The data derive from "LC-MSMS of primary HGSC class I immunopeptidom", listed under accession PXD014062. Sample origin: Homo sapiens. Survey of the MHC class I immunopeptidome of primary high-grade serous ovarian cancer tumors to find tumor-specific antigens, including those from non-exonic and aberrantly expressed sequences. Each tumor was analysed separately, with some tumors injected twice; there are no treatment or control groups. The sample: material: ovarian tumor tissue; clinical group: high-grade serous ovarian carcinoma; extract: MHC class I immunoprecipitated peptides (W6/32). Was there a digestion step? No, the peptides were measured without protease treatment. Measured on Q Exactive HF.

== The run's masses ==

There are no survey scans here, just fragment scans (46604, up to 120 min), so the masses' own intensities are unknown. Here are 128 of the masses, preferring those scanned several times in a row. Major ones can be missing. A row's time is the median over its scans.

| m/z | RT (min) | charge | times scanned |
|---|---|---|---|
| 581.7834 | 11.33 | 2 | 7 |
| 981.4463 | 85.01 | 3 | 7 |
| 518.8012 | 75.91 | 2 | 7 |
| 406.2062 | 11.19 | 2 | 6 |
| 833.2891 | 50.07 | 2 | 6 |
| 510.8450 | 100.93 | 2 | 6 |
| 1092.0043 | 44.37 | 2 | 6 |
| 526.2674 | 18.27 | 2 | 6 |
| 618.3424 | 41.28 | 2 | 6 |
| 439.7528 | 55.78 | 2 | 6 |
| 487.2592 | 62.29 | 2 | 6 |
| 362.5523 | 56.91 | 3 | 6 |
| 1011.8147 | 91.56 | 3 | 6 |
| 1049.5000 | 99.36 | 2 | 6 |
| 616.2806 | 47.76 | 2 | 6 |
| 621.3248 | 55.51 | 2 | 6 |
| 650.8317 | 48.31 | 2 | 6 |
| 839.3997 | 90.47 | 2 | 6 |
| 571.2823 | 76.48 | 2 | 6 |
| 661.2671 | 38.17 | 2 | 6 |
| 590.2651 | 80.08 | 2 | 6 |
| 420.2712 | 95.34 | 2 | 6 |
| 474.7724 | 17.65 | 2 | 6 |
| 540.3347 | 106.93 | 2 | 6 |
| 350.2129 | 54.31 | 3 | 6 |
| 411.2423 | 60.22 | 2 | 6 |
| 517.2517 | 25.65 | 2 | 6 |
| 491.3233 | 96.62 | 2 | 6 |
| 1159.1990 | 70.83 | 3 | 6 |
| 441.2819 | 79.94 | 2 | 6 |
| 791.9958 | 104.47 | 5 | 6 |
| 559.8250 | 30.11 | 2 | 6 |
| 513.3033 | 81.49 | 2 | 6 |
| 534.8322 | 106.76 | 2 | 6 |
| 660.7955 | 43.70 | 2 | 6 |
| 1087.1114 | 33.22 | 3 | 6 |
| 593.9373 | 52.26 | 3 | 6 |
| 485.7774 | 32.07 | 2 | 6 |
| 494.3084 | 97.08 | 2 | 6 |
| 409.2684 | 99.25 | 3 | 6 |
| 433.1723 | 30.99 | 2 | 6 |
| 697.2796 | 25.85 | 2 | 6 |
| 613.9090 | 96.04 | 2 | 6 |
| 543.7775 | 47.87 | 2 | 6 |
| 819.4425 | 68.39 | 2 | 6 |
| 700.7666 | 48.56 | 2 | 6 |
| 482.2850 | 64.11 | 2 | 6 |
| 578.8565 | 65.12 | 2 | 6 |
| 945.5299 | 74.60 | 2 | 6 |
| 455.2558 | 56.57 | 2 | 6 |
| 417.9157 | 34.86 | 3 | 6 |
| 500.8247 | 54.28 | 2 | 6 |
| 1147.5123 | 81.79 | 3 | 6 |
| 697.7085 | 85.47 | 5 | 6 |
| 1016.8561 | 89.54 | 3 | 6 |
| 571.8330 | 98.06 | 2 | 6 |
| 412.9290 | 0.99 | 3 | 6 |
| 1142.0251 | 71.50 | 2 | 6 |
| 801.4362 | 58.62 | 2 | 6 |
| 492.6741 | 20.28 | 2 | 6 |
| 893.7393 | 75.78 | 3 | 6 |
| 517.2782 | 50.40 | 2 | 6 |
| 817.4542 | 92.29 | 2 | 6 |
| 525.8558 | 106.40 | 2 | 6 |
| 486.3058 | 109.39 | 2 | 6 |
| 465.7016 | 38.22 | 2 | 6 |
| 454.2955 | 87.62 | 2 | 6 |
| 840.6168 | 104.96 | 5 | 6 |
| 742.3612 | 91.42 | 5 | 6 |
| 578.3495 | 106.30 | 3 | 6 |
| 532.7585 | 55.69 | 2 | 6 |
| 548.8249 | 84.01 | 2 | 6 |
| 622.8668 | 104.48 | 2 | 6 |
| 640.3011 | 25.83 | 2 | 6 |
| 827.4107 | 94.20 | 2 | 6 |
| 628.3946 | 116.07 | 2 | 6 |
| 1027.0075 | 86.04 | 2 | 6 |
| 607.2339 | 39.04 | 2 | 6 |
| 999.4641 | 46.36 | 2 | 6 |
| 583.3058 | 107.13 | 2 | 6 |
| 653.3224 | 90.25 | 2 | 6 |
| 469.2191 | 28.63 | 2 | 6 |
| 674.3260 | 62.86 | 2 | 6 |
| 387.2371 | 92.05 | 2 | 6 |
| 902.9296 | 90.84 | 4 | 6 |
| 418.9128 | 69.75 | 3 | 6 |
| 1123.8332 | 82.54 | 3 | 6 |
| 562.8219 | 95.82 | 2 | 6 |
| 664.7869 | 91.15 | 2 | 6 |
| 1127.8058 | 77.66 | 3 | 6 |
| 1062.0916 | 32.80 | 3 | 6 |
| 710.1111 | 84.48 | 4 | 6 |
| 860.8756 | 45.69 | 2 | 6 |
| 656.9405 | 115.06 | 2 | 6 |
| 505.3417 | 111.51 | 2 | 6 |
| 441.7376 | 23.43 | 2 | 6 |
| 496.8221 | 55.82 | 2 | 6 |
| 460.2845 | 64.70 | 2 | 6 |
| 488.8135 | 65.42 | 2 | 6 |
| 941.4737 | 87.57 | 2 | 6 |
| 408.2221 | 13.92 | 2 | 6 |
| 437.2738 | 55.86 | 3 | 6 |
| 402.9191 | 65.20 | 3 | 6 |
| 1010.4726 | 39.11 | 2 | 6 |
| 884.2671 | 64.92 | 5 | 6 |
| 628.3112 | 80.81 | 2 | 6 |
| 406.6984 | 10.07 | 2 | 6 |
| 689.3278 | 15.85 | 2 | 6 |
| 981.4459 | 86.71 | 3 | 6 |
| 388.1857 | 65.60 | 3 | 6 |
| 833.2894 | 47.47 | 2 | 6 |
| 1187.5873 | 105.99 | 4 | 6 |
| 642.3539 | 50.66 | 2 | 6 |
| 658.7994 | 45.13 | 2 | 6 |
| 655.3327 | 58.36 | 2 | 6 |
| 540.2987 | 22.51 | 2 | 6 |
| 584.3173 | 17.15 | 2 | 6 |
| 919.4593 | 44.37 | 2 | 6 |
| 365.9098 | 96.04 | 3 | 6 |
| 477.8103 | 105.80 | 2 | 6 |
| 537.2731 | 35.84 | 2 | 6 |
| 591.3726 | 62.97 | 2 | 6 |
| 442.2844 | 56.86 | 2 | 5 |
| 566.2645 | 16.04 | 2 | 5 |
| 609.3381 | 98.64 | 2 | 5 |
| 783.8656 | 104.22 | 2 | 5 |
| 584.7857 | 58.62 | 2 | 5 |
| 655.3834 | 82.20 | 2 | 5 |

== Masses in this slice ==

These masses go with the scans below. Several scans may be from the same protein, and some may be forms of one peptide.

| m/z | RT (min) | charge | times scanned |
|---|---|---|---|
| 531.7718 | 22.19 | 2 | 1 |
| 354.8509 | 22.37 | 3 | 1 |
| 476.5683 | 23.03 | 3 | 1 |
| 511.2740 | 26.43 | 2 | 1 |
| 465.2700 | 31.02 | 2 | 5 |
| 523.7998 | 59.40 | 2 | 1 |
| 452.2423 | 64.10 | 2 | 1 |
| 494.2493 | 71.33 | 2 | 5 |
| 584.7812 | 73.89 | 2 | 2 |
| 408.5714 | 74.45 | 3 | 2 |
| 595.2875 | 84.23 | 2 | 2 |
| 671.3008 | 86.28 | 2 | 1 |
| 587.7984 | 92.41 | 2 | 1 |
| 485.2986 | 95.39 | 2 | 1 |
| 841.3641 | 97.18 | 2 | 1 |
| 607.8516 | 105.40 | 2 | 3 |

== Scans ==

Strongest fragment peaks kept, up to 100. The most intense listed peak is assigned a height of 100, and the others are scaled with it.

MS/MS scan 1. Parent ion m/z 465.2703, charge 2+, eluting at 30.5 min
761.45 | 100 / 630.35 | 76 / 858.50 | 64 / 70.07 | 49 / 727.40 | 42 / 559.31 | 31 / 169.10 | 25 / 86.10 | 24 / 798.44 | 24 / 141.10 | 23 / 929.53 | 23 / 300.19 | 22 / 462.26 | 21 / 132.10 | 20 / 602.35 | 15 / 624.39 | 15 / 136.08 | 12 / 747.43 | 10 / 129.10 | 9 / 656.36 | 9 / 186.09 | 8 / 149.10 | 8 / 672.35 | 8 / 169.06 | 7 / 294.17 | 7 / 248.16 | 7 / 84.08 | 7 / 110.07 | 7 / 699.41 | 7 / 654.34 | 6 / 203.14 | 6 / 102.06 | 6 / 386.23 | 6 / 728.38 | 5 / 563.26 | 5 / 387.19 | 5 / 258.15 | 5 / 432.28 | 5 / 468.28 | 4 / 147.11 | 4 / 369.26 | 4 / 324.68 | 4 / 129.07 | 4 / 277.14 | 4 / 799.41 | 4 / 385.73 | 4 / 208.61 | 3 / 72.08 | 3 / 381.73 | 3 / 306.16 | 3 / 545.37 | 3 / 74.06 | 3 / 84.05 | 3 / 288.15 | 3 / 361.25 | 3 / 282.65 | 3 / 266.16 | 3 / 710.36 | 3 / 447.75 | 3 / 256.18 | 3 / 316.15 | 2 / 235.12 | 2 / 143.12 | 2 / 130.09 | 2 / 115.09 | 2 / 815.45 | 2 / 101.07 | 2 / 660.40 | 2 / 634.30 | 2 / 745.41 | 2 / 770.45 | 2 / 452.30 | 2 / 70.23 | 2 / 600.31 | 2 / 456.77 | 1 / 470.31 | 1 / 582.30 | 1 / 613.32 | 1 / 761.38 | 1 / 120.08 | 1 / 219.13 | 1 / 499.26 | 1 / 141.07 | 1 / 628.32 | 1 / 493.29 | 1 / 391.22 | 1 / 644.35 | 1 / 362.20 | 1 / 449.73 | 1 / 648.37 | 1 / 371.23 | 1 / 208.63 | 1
Ion assignments: 70.07 is immonium P, 86.10 is immonium L/I, 110.07 is immonium H, 132.10 is y1, 141.10 is a2, 169.10 is b2, 203.14 is y2, 235.12 is int PH, 288.15 is b3-H2O, 294.17 is int HR, 300.19 is y3, 306.16 is b3, 371.23 is y4, 391.22 is int PHR, 462.26 is b4, 468.28 is y5, 559.31 is b5, 602.35 is a6, 613.32 is b6-NH3, 624.39 is y6, 630.35 is b6, 656.36 is int PHRPAP, 699.41 is a7, 727.40 is b7, 761.45 is y7, 770.45 is a8, 798.44 is b8, 858.50 is y8, 929.53 is parent
Sequence: APHRPAPAL (confidence 0.99)

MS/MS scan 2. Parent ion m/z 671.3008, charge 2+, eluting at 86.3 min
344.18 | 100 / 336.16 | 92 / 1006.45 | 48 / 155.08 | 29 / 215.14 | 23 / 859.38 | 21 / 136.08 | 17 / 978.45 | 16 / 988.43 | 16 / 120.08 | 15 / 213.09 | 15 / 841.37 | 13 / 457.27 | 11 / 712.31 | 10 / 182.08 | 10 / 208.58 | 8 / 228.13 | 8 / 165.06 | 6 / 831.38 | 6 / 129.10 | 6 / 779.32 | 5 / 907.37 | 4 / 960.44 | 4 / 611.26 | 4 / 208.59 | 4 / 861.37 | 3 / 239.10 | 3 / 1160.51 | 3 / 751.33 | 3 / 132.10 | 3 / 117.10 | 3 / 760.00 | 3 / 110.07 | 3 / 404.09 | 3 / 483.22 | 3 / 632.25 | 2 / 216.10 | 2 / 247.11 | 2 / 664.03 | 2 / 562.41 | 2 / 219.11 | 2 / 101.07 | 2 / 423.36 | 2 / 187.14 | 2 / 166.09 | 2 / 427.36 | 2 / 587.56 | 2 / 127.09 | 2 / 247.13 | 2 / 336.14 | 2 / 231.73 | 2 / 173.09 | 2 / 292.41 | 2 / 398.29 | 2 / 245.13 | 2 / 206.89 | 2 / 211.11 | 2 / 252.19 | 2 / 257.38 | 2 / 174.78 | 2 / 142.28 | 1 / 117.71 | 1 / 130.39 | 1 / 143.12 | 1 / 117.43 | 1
Ion assignments: 101.07 is immonium Q, 110.07 is immonium H, 120.08 is immonium F, 127.09 is int PG-CO, 136.08 is immonium Y, 155.08 is int PG, 182.08 is y1, 211.11 is b2-NH3, 228.13 is b2, 239.10 is y2, 245.13 is int FP, 336.16 is y3, 483.22 is y4, 611.26 is b5, 712.31 is b6, 831.38 is a7, 841.37 is b7-H2O, 859.38 is b7, 978.45 is a8, 988.43 is b8-H2O, 1006.45 is b8, 1160.51 is b10
Sequence: VQMDHTFFPGY (confidence 0.99)

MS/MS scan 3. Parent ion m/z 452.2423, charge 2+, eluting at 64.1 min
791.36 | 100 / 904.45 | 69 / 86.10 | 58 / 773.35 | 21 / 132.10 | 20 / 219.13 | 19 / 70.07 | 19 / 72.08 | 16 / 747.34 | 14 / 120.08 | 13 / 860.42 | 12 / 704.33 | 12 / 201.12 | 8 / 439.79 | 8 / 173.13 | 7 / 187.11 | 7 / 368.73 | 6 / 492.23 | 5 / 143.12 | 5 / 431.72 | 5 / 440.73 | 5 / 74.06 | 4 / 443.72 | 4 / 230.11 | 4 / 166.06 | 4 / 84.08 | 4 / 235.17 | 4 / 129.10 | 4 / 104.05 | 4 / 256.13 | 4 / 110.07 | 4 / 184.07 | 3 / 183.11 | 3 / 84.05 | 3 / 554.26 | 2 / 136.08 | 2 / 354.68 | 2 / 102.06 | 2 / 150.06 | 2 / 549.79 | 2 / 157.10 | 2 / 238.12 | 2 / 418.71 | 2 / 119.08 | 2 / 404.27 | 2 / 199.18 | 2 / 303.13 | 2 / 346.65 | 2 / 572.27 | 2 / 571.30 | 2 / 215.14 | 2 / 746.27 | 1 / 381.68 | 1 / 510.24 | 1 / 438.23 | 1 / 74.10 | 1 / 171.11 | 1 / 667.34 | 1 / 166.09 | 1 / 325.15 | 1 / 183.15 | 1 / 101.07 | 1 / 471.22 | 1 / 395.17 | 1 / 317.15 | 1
Ion assignments: 70.07 is immonium P, 74.06 is a1, 84.05 is immonium Q-NH3, 86.10 is immonium L/I, 101.07 is immonium Q, 132.10 is y1, 201.12 is y2-H2O, 219.13 is y2, 230.11 is b2, 238.12 is int PGT-H2O, 256.13 is int PGT, 317.15 is b3, 471.22 is b5, 554.26 is b6-H2O, 572.27 is b6, 667.34 is b7-H2O
Sequence: TQSPGTLSL (confidence 0.99)

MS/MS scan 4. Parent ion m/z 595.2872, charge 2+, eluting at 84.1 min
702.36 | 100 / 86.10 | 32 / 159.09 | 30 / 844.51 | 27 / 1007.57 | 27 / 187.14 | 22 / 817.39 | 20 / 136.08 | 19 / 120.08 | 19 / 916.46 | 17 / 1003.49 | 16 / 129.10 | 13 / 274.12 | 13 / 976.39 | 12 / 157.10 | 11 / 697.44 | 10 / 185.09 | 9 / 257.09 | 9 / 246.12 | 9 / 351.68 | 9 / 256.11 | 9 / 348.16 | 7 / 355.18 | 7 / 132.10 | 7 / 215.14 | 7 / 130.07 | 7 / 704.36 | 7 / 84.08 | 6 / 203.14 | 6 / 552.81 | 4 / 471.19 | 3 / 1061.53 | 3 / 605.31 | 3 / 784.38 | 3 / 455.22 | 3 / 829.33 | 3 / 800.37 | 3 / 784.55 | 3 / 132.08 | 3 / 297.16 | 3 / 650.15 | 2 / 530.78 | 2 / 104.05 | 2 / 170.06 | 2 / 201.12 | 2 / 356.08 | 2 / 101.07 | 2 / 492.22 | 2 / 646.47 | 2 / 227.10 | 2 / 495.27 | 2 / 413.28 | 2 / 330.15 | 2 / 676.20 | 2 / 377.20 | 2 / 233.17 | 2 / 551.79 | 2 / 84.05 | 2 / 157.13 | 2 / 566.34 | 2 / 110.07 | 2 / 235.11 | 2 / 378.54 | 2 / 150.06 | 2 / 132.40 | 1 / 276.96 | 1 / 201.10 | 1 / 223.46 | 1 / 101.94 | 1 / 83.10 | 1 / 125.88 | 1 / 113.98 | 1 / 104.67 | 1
Ion assignments: 86.10 is immonium L/I, 104.05 is immonium M, 150.06 is y1, 159.09 is immonium W, 246.12 is a2, 256.11 is b2-H2O, 274.12 is b2, 351.68 is y6++, 355.18 is b3-H2O, 377.20 is y3, 492.22 is y4, 605.31 is y5, 702.36 is y6, 800.37 is y7-NH3, 817.39 is y7, 916.46 is y8, 1003.49 is y9
Sequence: WSVDPLDRAM (confidence 0.99)

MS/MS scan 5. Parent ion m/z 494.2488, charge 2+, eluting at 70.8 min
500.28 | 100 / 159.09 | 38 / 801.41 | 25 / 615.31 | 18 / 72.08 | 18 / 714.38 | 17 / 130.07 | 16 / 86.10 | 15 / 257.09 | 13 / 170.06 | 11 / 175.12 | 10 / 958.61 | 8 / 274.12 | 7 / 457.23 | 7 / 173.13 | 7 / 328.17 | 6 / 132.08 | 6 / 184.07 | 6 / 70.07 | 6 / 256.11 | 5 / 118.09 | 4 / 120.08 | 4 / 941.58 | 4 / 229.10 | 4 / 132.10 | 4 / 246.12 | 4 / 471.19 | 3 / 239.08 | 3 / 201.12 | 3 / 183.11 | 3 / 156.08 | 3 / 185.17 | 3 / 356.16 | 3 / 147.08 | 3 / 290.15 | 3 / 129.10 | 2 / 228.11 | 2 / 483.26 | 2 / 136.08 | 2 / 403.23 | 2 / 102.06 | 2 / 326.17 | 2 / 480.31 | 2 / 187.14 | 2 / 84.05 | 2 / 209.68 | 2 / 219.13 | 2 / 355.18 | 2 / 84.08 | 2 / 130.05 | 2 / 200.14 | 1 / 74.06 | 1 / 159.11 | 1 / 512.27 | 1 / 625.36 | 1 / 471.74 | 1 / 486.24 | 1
Against scan 4, the neutral mass is about 202.08 Da lighter. Recurring here: scan 4's b2. Shifted by that mass: scan 4's y3 to 175.12 (y1 here), y4 to 290.15 (y2 here), y5 to 403.23 (y3 here), y6 to 500.28 (y4 here), y7 to 615.31 (y5 here).
Ion assignments: 70.07 is immonium P, 72.08 is immonium V, 86.10 is immonium L/I, 159.09 is immonium W, 175.12 is y1, 246.12 is a2, 256.11 is b2-H2O, 274.12 is b2, 290.15 is y2, 326.17 is int DPL, 355.18 is b3-H2O, 403.23 is y3, 483.26 is y4-NH3, 500.28 is y4, 615.31 is y5, 714.38 is y6, 801.41 is y7
Sequence: WSVDPLDR (confidence 0.99)

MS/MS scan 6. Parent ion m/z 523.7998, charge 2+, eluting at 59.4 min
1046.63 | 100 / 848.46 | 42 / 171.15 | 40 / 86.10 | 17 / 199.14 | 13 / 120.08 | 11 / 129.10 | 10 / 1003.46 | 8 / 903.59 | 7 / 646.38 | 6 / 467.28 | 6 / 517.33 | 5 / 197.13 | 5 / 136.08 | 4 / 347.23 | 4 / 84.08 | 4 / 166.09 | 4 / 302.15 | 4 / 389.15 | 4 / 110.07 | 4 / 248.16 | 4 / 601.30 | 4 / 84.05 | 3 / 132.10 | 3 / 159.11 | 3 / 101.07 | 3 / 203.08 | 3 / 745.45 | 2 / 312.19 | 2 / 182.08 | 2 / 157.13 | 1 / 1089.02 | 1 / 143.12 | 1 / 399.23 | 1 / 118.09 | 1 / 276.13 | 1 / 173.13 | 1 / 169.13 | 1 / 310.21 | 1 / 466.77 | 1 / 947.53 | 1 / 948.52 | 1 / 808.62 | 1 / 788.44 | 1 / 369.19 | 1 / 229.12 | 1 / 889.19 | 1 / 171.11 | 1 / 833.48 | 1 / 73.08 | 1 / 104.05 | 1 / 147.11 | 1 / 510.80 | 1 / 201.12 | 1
Ion assignments: 84.05 is immonium E-H2O, 84.08 is immonium K-NH3, 86.10 is immonium L/I, 129.10 is y1-H2O, 147.11 is y1, 171.15 is a2, 199.14 is b2, 248.16 is y2, 302.15 is b3, 347.23 is y3, 389.15 is int CVEG, 399.23 is int VEGI, 517.33 is y5, 646.38 is y6, 745.45 is y7, 848.46 is y8, 947.53 is y9
Sequence: VVCVEGIVTK (confidence 0.99)

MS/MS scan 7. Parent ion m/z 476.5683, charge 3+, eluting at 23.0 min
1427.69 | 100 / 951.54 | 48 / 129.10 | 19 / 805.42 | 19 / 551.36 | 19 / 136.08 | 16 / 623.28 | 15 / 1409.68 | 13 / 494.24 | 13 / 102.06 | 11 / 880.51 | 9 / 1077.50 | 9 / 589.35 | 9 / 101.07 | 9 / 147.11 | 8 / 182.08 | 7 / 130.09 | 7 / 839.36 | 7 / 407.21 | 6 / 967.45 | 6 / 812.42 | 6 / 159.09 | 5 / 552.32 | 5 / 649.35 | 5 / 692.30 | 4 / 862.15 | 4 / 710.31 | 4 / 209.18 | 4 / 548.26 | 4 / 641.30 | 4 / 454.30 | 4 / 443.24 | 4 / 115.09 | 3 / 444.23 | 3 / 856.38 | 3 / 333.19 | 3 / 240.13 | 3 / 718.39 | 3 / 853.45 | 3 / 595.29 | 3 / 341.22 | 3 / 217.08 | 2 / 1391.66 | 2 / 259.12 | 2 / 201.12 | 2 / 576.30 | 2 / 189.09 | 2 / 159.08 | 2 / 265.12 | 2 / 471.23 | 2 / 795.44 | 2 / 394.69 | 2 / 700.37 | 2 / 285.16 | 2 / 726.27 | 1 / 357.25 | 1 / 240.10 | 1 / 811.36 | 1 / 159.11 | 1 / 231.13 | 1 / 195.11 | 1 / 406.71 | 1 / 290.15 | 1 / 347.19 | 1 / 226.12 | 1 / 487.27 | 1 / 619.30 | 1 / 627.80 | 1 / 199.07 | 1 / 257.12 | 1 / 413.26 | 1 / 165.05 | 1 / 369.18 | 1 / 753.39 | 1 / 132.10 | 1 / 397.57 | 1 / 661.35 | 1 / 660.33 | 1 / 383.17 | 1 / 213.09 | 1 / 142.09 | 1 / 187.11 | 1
Ion assignments: 101.07 is immonium Q, 102.06 is immonium E, 129.10 is y1-H2O, 130.09 is y1-NH3, 136.08 is immonium Y, 147.11 is y1, 159.09 is immonium W, 333.19 is y2, 407.21 is b3, 443.24 is y3-H2O, 444.23 is y3-NH3, 494.24 is b4, 548.26 is b9++, 589.35 is y4, 595.29 is a5, 623.28 is b5, 641.30 is b10++, 692.30 is b6-H2O, 710.31 is b6, 718.39 is y5, 805.42 is y6, 811.36 is a7, 839.36 is b7, 967.45 is b8, 1077.50 is b9-H2O, 1427.69 is parent
Sequence: RSYSESEKQWK (confidence 0.99)

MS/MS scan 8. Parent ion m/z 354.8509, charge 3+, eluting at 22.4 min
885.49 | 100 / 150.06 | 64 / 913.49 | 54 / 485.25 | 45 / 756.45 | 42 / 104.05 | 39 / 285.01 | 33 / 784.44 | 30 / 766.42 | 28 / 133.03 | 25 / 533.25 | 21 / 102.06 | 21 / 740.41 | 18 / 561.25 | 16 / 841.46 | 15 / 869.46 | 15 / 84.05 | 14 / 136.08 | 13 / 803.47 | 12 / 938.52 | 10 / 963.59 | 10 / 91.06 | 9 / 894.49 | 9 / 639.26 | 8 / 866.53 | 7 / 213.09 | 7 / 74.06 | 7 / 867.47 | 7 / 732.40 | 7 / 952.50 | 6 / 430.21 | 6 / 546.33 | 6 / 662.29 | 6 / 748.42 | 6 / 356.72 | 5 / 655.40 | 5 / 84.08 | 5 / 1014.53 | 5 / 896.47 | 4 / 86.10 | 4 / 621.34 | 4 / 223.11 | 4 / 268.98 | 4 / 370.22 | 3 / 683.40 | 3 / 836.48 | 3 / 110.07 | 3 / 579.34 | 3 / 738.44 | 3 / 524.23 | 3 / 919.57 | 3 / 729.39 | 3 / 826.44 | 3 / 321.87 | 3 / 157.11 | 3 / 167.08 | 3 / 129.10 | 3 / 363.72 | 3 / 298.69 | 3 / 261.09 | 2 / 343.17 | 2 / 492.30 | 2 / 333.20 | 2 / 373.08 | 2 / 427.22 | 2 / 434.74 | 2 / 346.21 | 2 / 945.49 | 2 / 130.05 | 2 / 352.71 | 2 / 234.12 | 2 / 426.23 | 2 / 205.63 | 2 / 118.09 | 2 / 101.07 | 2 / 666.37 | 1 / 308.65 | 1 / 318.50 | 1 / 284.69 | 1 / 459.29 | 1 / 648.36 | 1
Ion assignments: 74.06 is immonium T, 84.05 is immonium E-H2O, 102.06 is immonium E, 104.05 is immonium M, 150.06 is y1, 205.63 is b3++, 261.09 is y2-H2O, 298.69 is b5++, 333.20 is b6-H2O++, 492.30 is b4-NH3, 579.34 is b5-NH3, 655.40 is a6, 666.37 is b6-NH3, 683.40 is b6, 756.45 is a7, 784.44 is b7, 885.49 is a8, 913.49 is b8
Sequence: RPRVSSTEM (confidence 0.99)

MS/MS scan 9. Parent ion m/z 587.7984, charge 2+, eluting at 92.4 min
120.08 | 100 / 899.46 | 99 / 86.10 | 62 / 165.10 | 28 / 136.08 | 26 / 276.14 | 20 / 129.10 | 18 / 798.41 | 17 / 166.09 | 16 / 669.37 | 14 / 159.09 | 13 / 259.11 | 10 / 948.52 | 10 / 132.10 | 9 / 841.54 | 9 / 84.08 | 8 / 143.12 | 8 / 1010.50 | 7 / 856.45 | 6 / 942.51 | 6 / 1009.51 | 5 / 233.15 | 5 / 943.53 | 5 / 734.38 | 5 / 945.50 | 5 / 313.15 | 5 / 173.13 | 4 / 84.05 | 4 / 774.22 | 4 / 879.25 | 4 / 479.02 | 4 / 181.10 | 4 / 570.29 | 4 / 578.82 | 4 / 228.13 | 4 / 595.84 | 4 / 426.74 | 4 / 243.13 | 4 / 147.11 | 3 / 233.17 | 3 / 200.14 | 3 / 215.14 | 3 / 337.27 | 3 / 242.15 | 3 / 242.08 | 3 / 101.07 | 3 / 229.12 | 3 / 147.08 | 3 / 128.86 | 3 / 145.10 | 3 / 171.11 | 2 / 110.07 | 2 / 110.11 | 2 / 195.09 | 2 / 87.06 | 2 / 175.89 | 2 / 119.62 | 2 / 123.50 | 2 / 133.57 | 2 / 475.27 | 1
Ion assignments: 84.05 is immonium E-H2O, 86.10 is immonium L/I, 101.07 is immonium Q, 120.08 is immonium F, 166.09 is y1, 259.11 is b2-NH3, 276.14 is b2, 313.15 is y2, 669.37 is y5, 798.41 is y6, 899.46 is y7, 1009.51 is b8, 1010.50 is y8-NH3
Sequence: FQTESRLFF (confidence 0.99)

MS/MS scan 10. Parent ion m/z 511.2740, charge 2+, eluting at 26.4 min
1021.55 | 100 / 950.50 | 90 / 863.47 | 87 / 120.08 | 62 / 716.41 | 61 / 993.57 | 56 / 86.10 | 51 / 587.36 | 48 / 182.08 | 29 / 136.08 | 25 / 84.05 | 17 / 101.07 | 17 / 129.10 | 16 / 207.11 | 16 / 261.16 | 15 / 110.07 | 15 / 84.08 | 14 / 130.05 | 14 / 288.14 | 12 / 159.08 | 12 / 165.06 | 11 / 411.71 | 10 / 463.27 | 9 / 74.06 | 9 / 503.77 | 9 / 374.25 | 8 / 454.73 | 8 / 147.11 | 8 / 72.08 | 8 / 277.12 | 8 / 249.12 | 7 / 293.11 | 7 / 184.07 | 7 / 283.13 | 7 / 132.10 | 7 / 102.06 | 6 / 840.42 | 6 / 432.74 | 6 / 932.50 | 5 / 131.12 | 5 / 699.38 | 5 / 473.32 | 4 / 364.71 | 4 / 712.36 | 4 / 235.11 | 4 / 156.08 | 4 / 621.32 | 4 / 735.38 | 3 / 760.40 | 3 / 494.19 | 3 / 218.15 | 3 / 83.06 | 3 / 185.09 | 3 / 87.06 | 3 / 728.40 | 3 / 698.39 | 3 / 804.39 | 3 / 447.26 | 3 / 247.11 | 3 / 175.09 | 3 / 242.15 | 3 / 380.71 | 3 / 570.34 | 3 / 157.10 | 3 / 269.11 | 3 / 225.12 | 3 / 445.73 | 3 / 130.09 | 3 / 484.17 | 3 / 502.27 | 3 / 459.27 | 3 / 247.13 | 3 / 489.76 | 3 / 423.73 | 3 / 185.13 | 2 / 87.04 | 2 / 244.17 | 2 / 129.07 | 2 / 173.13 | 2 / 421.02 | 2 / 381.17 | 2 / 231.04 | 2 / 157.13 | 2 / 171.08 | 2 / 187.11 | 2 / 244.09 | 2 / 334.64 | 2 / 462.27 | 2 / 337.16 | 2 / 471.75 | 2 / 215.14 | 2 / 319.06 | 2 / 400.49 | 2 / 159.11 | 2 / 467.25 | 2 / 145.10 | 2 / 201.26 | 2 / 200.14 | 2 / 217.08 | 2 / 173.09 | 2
Ion assignments: 72.08 is immonium V, 84.05 is immonium E-H2O, 84.08 is immonium K-NH3, 87.06 is immonium N, 102.06 is immonium E, 120.08 is immonium F, 129.10 is y1-H2O, 130.09 is y1-NH3, 147.11 is y1, 159.08 is b2, 200.14 is y2-H2O, 207.11 is int SF-CO, 218.15 is y2, 235.11 is int SF, 244.09 is int EN, 249.12 is int FE-CO, 277.12 is int FE, 288.14 is b3-H2O, 374.25 is y3, 423.73 is y7-NH3++, 473.32 is y4, 502.27 is parent-H2O++, 570.34 is y5-NH3, 587.36 is y5, 698.39 is y6-H2O, 699.38 is y6-NH3, 716.41 is y6, 804.39 is b7, 863.47 is y7, 932.50 is y8-H2O, 950.50 is y8, 1021.55 is parent
Sequence: ASFENVRAK (confidence 0.99)

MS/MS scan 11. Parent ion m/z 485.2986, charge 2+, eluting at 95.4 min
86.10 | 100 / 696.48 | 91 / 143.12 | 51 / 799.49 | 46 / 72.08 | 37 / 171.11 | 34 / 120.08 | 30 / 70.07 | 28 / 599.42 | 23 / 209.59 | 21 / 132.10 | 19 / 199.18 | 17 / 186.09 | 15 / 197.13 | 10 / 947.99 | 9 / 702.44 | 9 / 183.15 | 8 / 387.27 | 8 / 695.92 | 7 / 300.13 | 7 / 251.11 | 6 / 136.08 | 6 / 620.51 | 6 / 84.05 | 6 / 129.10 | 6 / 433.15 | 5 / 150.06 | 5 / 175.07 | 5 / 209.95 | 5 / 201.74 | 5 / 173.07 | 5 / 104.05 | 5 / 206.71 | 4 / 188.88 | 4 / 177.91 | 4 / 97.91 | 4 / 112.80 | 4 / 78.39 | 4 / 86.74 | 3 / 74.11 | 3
Ion assignments: 70.07 is immonium P, 72.08 is immonium V, 86.10 is immonium L/I, 132.10 is y1, 143.12 is a2, 171.11 is b2, 387.27 is y3, 599.42 is y5, 696.48 is y6, 799.49 is y7
Sequence: AVCPLVVRL (confidence 0.99)

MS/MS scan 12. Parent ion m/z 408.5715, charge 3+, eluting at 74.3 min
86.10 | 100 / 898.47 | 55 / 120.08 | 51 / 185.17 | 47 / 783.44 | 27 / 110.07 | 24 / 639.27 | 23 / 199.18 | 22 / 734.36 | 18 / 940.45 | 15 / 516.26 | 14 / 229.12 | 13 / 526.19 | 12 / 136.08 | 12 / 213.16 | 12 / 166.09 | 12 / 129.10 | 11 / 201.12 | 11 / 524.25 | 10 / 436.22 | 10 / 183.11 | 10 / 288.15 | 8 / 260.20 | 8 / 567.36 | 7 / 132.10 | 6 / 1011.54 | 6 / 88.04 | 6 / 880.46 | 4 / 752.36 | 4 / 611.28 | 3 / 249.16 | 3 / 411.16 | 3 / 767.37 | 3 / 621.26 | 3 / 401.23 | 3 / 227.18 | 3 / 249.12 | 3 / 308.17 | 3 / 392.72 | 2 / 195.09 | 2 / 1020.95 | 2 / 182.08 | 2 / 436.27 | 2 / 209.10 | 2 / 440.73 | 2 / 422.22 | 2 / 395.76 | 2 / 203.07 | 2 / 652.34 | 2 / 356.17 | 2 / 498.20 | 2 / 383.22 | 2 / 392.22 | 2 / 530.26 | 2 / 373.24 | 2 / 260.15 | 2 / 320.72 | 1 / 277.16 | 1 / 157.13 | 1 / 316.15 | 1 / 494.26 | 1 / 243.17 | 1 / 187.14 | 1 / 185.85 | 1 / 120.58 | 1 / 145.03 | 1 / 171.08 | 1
Ion assignments: 86.10 is immonium L/I, 88.04 is immonium D, 110.07 is immonium H, 132.10 is y1, 185.17 is a2, 187.14 is y3++, 195.09 is int GH, 199.18 is int LL-CO, 201.12 is int LD-CO, 203.07 is int DS, 213.16 is b2, 227.18 is int LL, 229.12 is int LD, 243.17 is y2-NH3, 260.20 is y2, 308.17 is int GHI, 316.15 is int LDS, 383.22 is y7-H2O++, 392.22 is y7++, 411.16 is int SEGH, 436.27 is int GHIK, 440.73 is y8-H2O++, 567.36 is y5, 783.44 is y7, 880.46 is y8-H2O, 898.47 is y8, 1011.54 is y9
Sequence: VLLDSEGHIKL (confidence 0.99)

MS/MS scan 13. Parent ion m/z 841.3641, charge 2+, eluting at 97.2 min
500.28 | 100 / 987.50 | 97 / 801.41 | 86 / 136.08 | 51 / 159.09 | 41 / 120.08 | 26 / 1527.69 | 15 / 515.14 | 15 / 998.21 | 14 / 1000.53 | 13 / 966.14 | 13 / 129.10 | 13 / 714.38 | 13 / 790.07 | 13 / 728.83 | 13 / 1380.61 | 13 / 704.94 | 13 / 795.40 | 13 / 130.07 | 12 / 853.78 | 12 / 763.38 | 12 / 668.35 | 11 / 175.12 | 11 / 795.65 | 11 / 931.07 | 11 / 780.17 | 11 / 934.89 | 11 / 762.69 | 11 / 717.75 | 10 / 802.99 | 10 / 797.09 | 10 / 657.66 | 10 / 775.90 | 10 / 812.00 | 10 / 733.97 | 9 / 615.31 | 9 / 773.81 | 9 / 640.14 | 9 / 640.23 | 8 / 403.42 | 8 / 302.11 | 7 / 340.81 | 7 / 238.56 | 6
Against scan 5, this peptide measures about 694.23 Da heavier. Recurring here: that scan's y1, y4, y5, y6 and y7.
Ion assignments: 136.08 is immonium Y, 159.09 is immonium W, 175.12 is y1, 302.11 is b2, 500.28 is y4, 615.31 is y5, 714.38 is y6, 801.41 is y7, 987.50 is y8, 1380.61 is y11
Sequence: WDDDYWSVDPLDR (confidence 0.99)

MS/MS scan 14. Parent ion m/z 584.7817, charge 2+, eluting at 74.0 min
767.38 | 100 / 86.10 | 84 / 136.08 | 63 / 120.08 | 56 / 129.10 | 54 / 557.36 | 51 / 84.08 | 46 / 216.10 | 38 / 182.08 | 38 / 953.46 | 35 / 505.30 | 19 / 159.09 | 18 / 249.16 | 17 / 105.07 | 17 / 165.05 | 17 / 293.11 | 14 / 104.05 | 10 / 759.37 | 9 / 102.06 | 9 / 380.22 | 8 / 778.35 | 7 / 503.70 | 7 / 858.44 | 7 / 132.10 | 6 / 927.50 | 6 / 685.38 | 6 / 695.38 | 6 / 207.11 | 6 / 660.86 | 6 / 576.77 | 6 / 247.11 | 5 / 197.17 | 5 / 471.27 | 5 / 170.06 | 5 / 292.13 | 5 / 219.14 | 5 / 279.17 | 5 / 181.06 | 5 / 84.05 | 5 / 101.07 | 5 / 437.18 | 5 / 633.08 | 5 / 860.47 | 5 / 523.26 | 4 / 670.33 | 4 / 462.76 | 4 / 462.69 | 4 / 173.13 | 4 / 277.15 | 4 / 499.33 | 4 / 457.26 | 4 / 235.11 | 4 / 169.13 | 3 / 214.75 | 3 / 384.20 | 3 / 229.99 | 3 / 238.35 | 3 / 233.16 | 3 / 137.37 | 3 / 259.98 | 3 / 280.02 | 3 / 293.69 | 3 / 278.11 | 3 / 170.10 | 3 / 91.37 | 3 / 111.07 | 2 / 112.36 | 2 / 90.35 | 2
Ion assignments: 84.05 is immonium Q-NH3, 101.07 is immonium Q, 120.08 is immonium F, 136.08 is immonium Y, 159.09 is immonium W, 182.08 is y1, 216.10 is b2, 384.20 is y6++, 523.26 is y4, 670.33 is y5, 767.38 is y6, 953.46 is y7
Sequence: SQWPFRQGY (confidence 0.98)

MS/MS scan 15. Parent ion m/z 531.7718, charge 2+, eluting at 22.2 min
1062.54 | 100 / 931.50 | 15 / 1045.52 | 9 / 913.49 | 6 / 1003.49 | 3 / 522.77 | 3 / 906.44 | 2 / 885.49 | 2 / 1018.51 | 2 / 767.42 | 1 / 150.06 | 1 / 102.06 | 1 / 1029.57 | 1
Ion assignments: 102.06 is immonium E, 150.06 is y1, 522.77 is parent-H2O++, 767.42 is b7-NH3, 885.49 is a8, 906.44 is y8, 913.49 is b8, 1062.54 is parent
Sequence: RPRVSSTEM (confidence 0.90)

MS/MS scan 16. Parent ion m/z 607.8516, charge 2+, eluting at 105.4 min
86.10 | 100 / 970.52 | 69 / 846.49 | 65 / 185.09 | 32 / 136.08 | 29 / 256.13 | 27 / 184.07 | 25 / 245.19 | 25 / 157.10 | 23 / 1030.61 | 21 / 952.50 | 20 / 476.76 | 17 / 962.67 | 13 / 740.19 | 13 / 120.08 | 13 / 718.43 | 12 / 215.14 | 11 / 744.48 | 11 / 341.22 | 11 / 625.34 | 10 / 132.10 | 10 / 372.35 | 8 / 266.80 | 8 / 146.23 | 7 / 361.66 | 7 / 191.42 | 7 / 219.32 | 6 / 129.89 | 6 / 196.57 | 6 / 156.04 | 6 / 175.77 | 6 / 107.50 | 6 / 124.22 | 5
Ion assignments: 86.10 is immonium L/I, 132.10 is y1, 157.10 is a2, 185.09 is b2, 215.14 is int LT, 245.19 is y2, 256.13 is b3, 476.76 is b9-H2O++, 718.43 is y6, 846.49 is y7, 952.50 is b9-H2O, 970.52 is b9, 1030.61 is y9
Sequence: SPALQRCLTLL (confidence 0.99)

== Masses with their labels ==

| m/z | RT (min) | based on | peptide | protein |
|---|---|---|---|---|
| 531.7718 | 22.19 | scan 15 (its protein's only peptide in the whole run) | RPRVSSTEM | MCM10 (rests on one peptide) |
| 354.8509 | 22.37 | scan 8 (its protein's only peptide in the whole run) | RPRVSSTEM | MCM10 (rests on one peptide) |
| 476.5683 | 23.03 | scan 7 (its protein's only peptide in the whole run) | RSYSESEKQWK | CDKN2AIPNL (rests on one peptide) |
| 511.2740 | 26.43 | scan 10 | ASFENVRAK | RAC1 (or a close relative) |
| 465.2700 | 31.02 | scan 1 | APHRPAPAL | GSN |
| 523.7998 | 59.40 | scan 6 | VVCVEGIVTK | MCM3 |
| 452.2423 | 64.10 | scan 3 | TQSPGTLSL | IGKV3-20 |
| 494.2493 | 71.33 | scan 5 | WSVDPLDR | GSN |
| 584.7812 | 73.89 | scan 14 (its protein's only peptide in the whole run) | SQWPFRQGY | AHDC1 (rests on one peptide) |
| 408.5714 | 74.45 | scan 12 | VLLDSEGHIKL | PRKCI |
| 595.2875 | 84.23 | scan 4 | WSVDPLDRAM | GSN |
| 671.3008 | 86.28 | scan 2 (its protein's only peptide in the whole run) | VQMDHTFFPGY | XDH (rests on one peptide) |
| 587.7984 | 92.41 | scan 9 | FQTESRLFF | PRKCI |
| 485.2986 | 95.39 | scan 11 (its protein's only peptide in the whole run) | AVCPLVVRL | CYRIA (rests on one peptide) |
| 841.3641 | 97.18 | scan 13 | WDDDYWSVDPLDR | GSN |
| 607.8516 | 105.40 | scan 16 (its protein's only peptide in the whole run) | SPALQRCLTLL | DNAJC14 (rests on one peptide) |

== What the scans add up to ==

- Scans 1, 4, 5 and 13: 4 peptides of Gelsolin (GSN, P06396). These scans cover residues 2-10 and 763-777 of its 782 residues.
- Scans 9 and 12: 2 peptides of Protein kinase C iota type (PRKCI, P41743). These scans cover residues 322-330 and 384-394 of its 596 residues.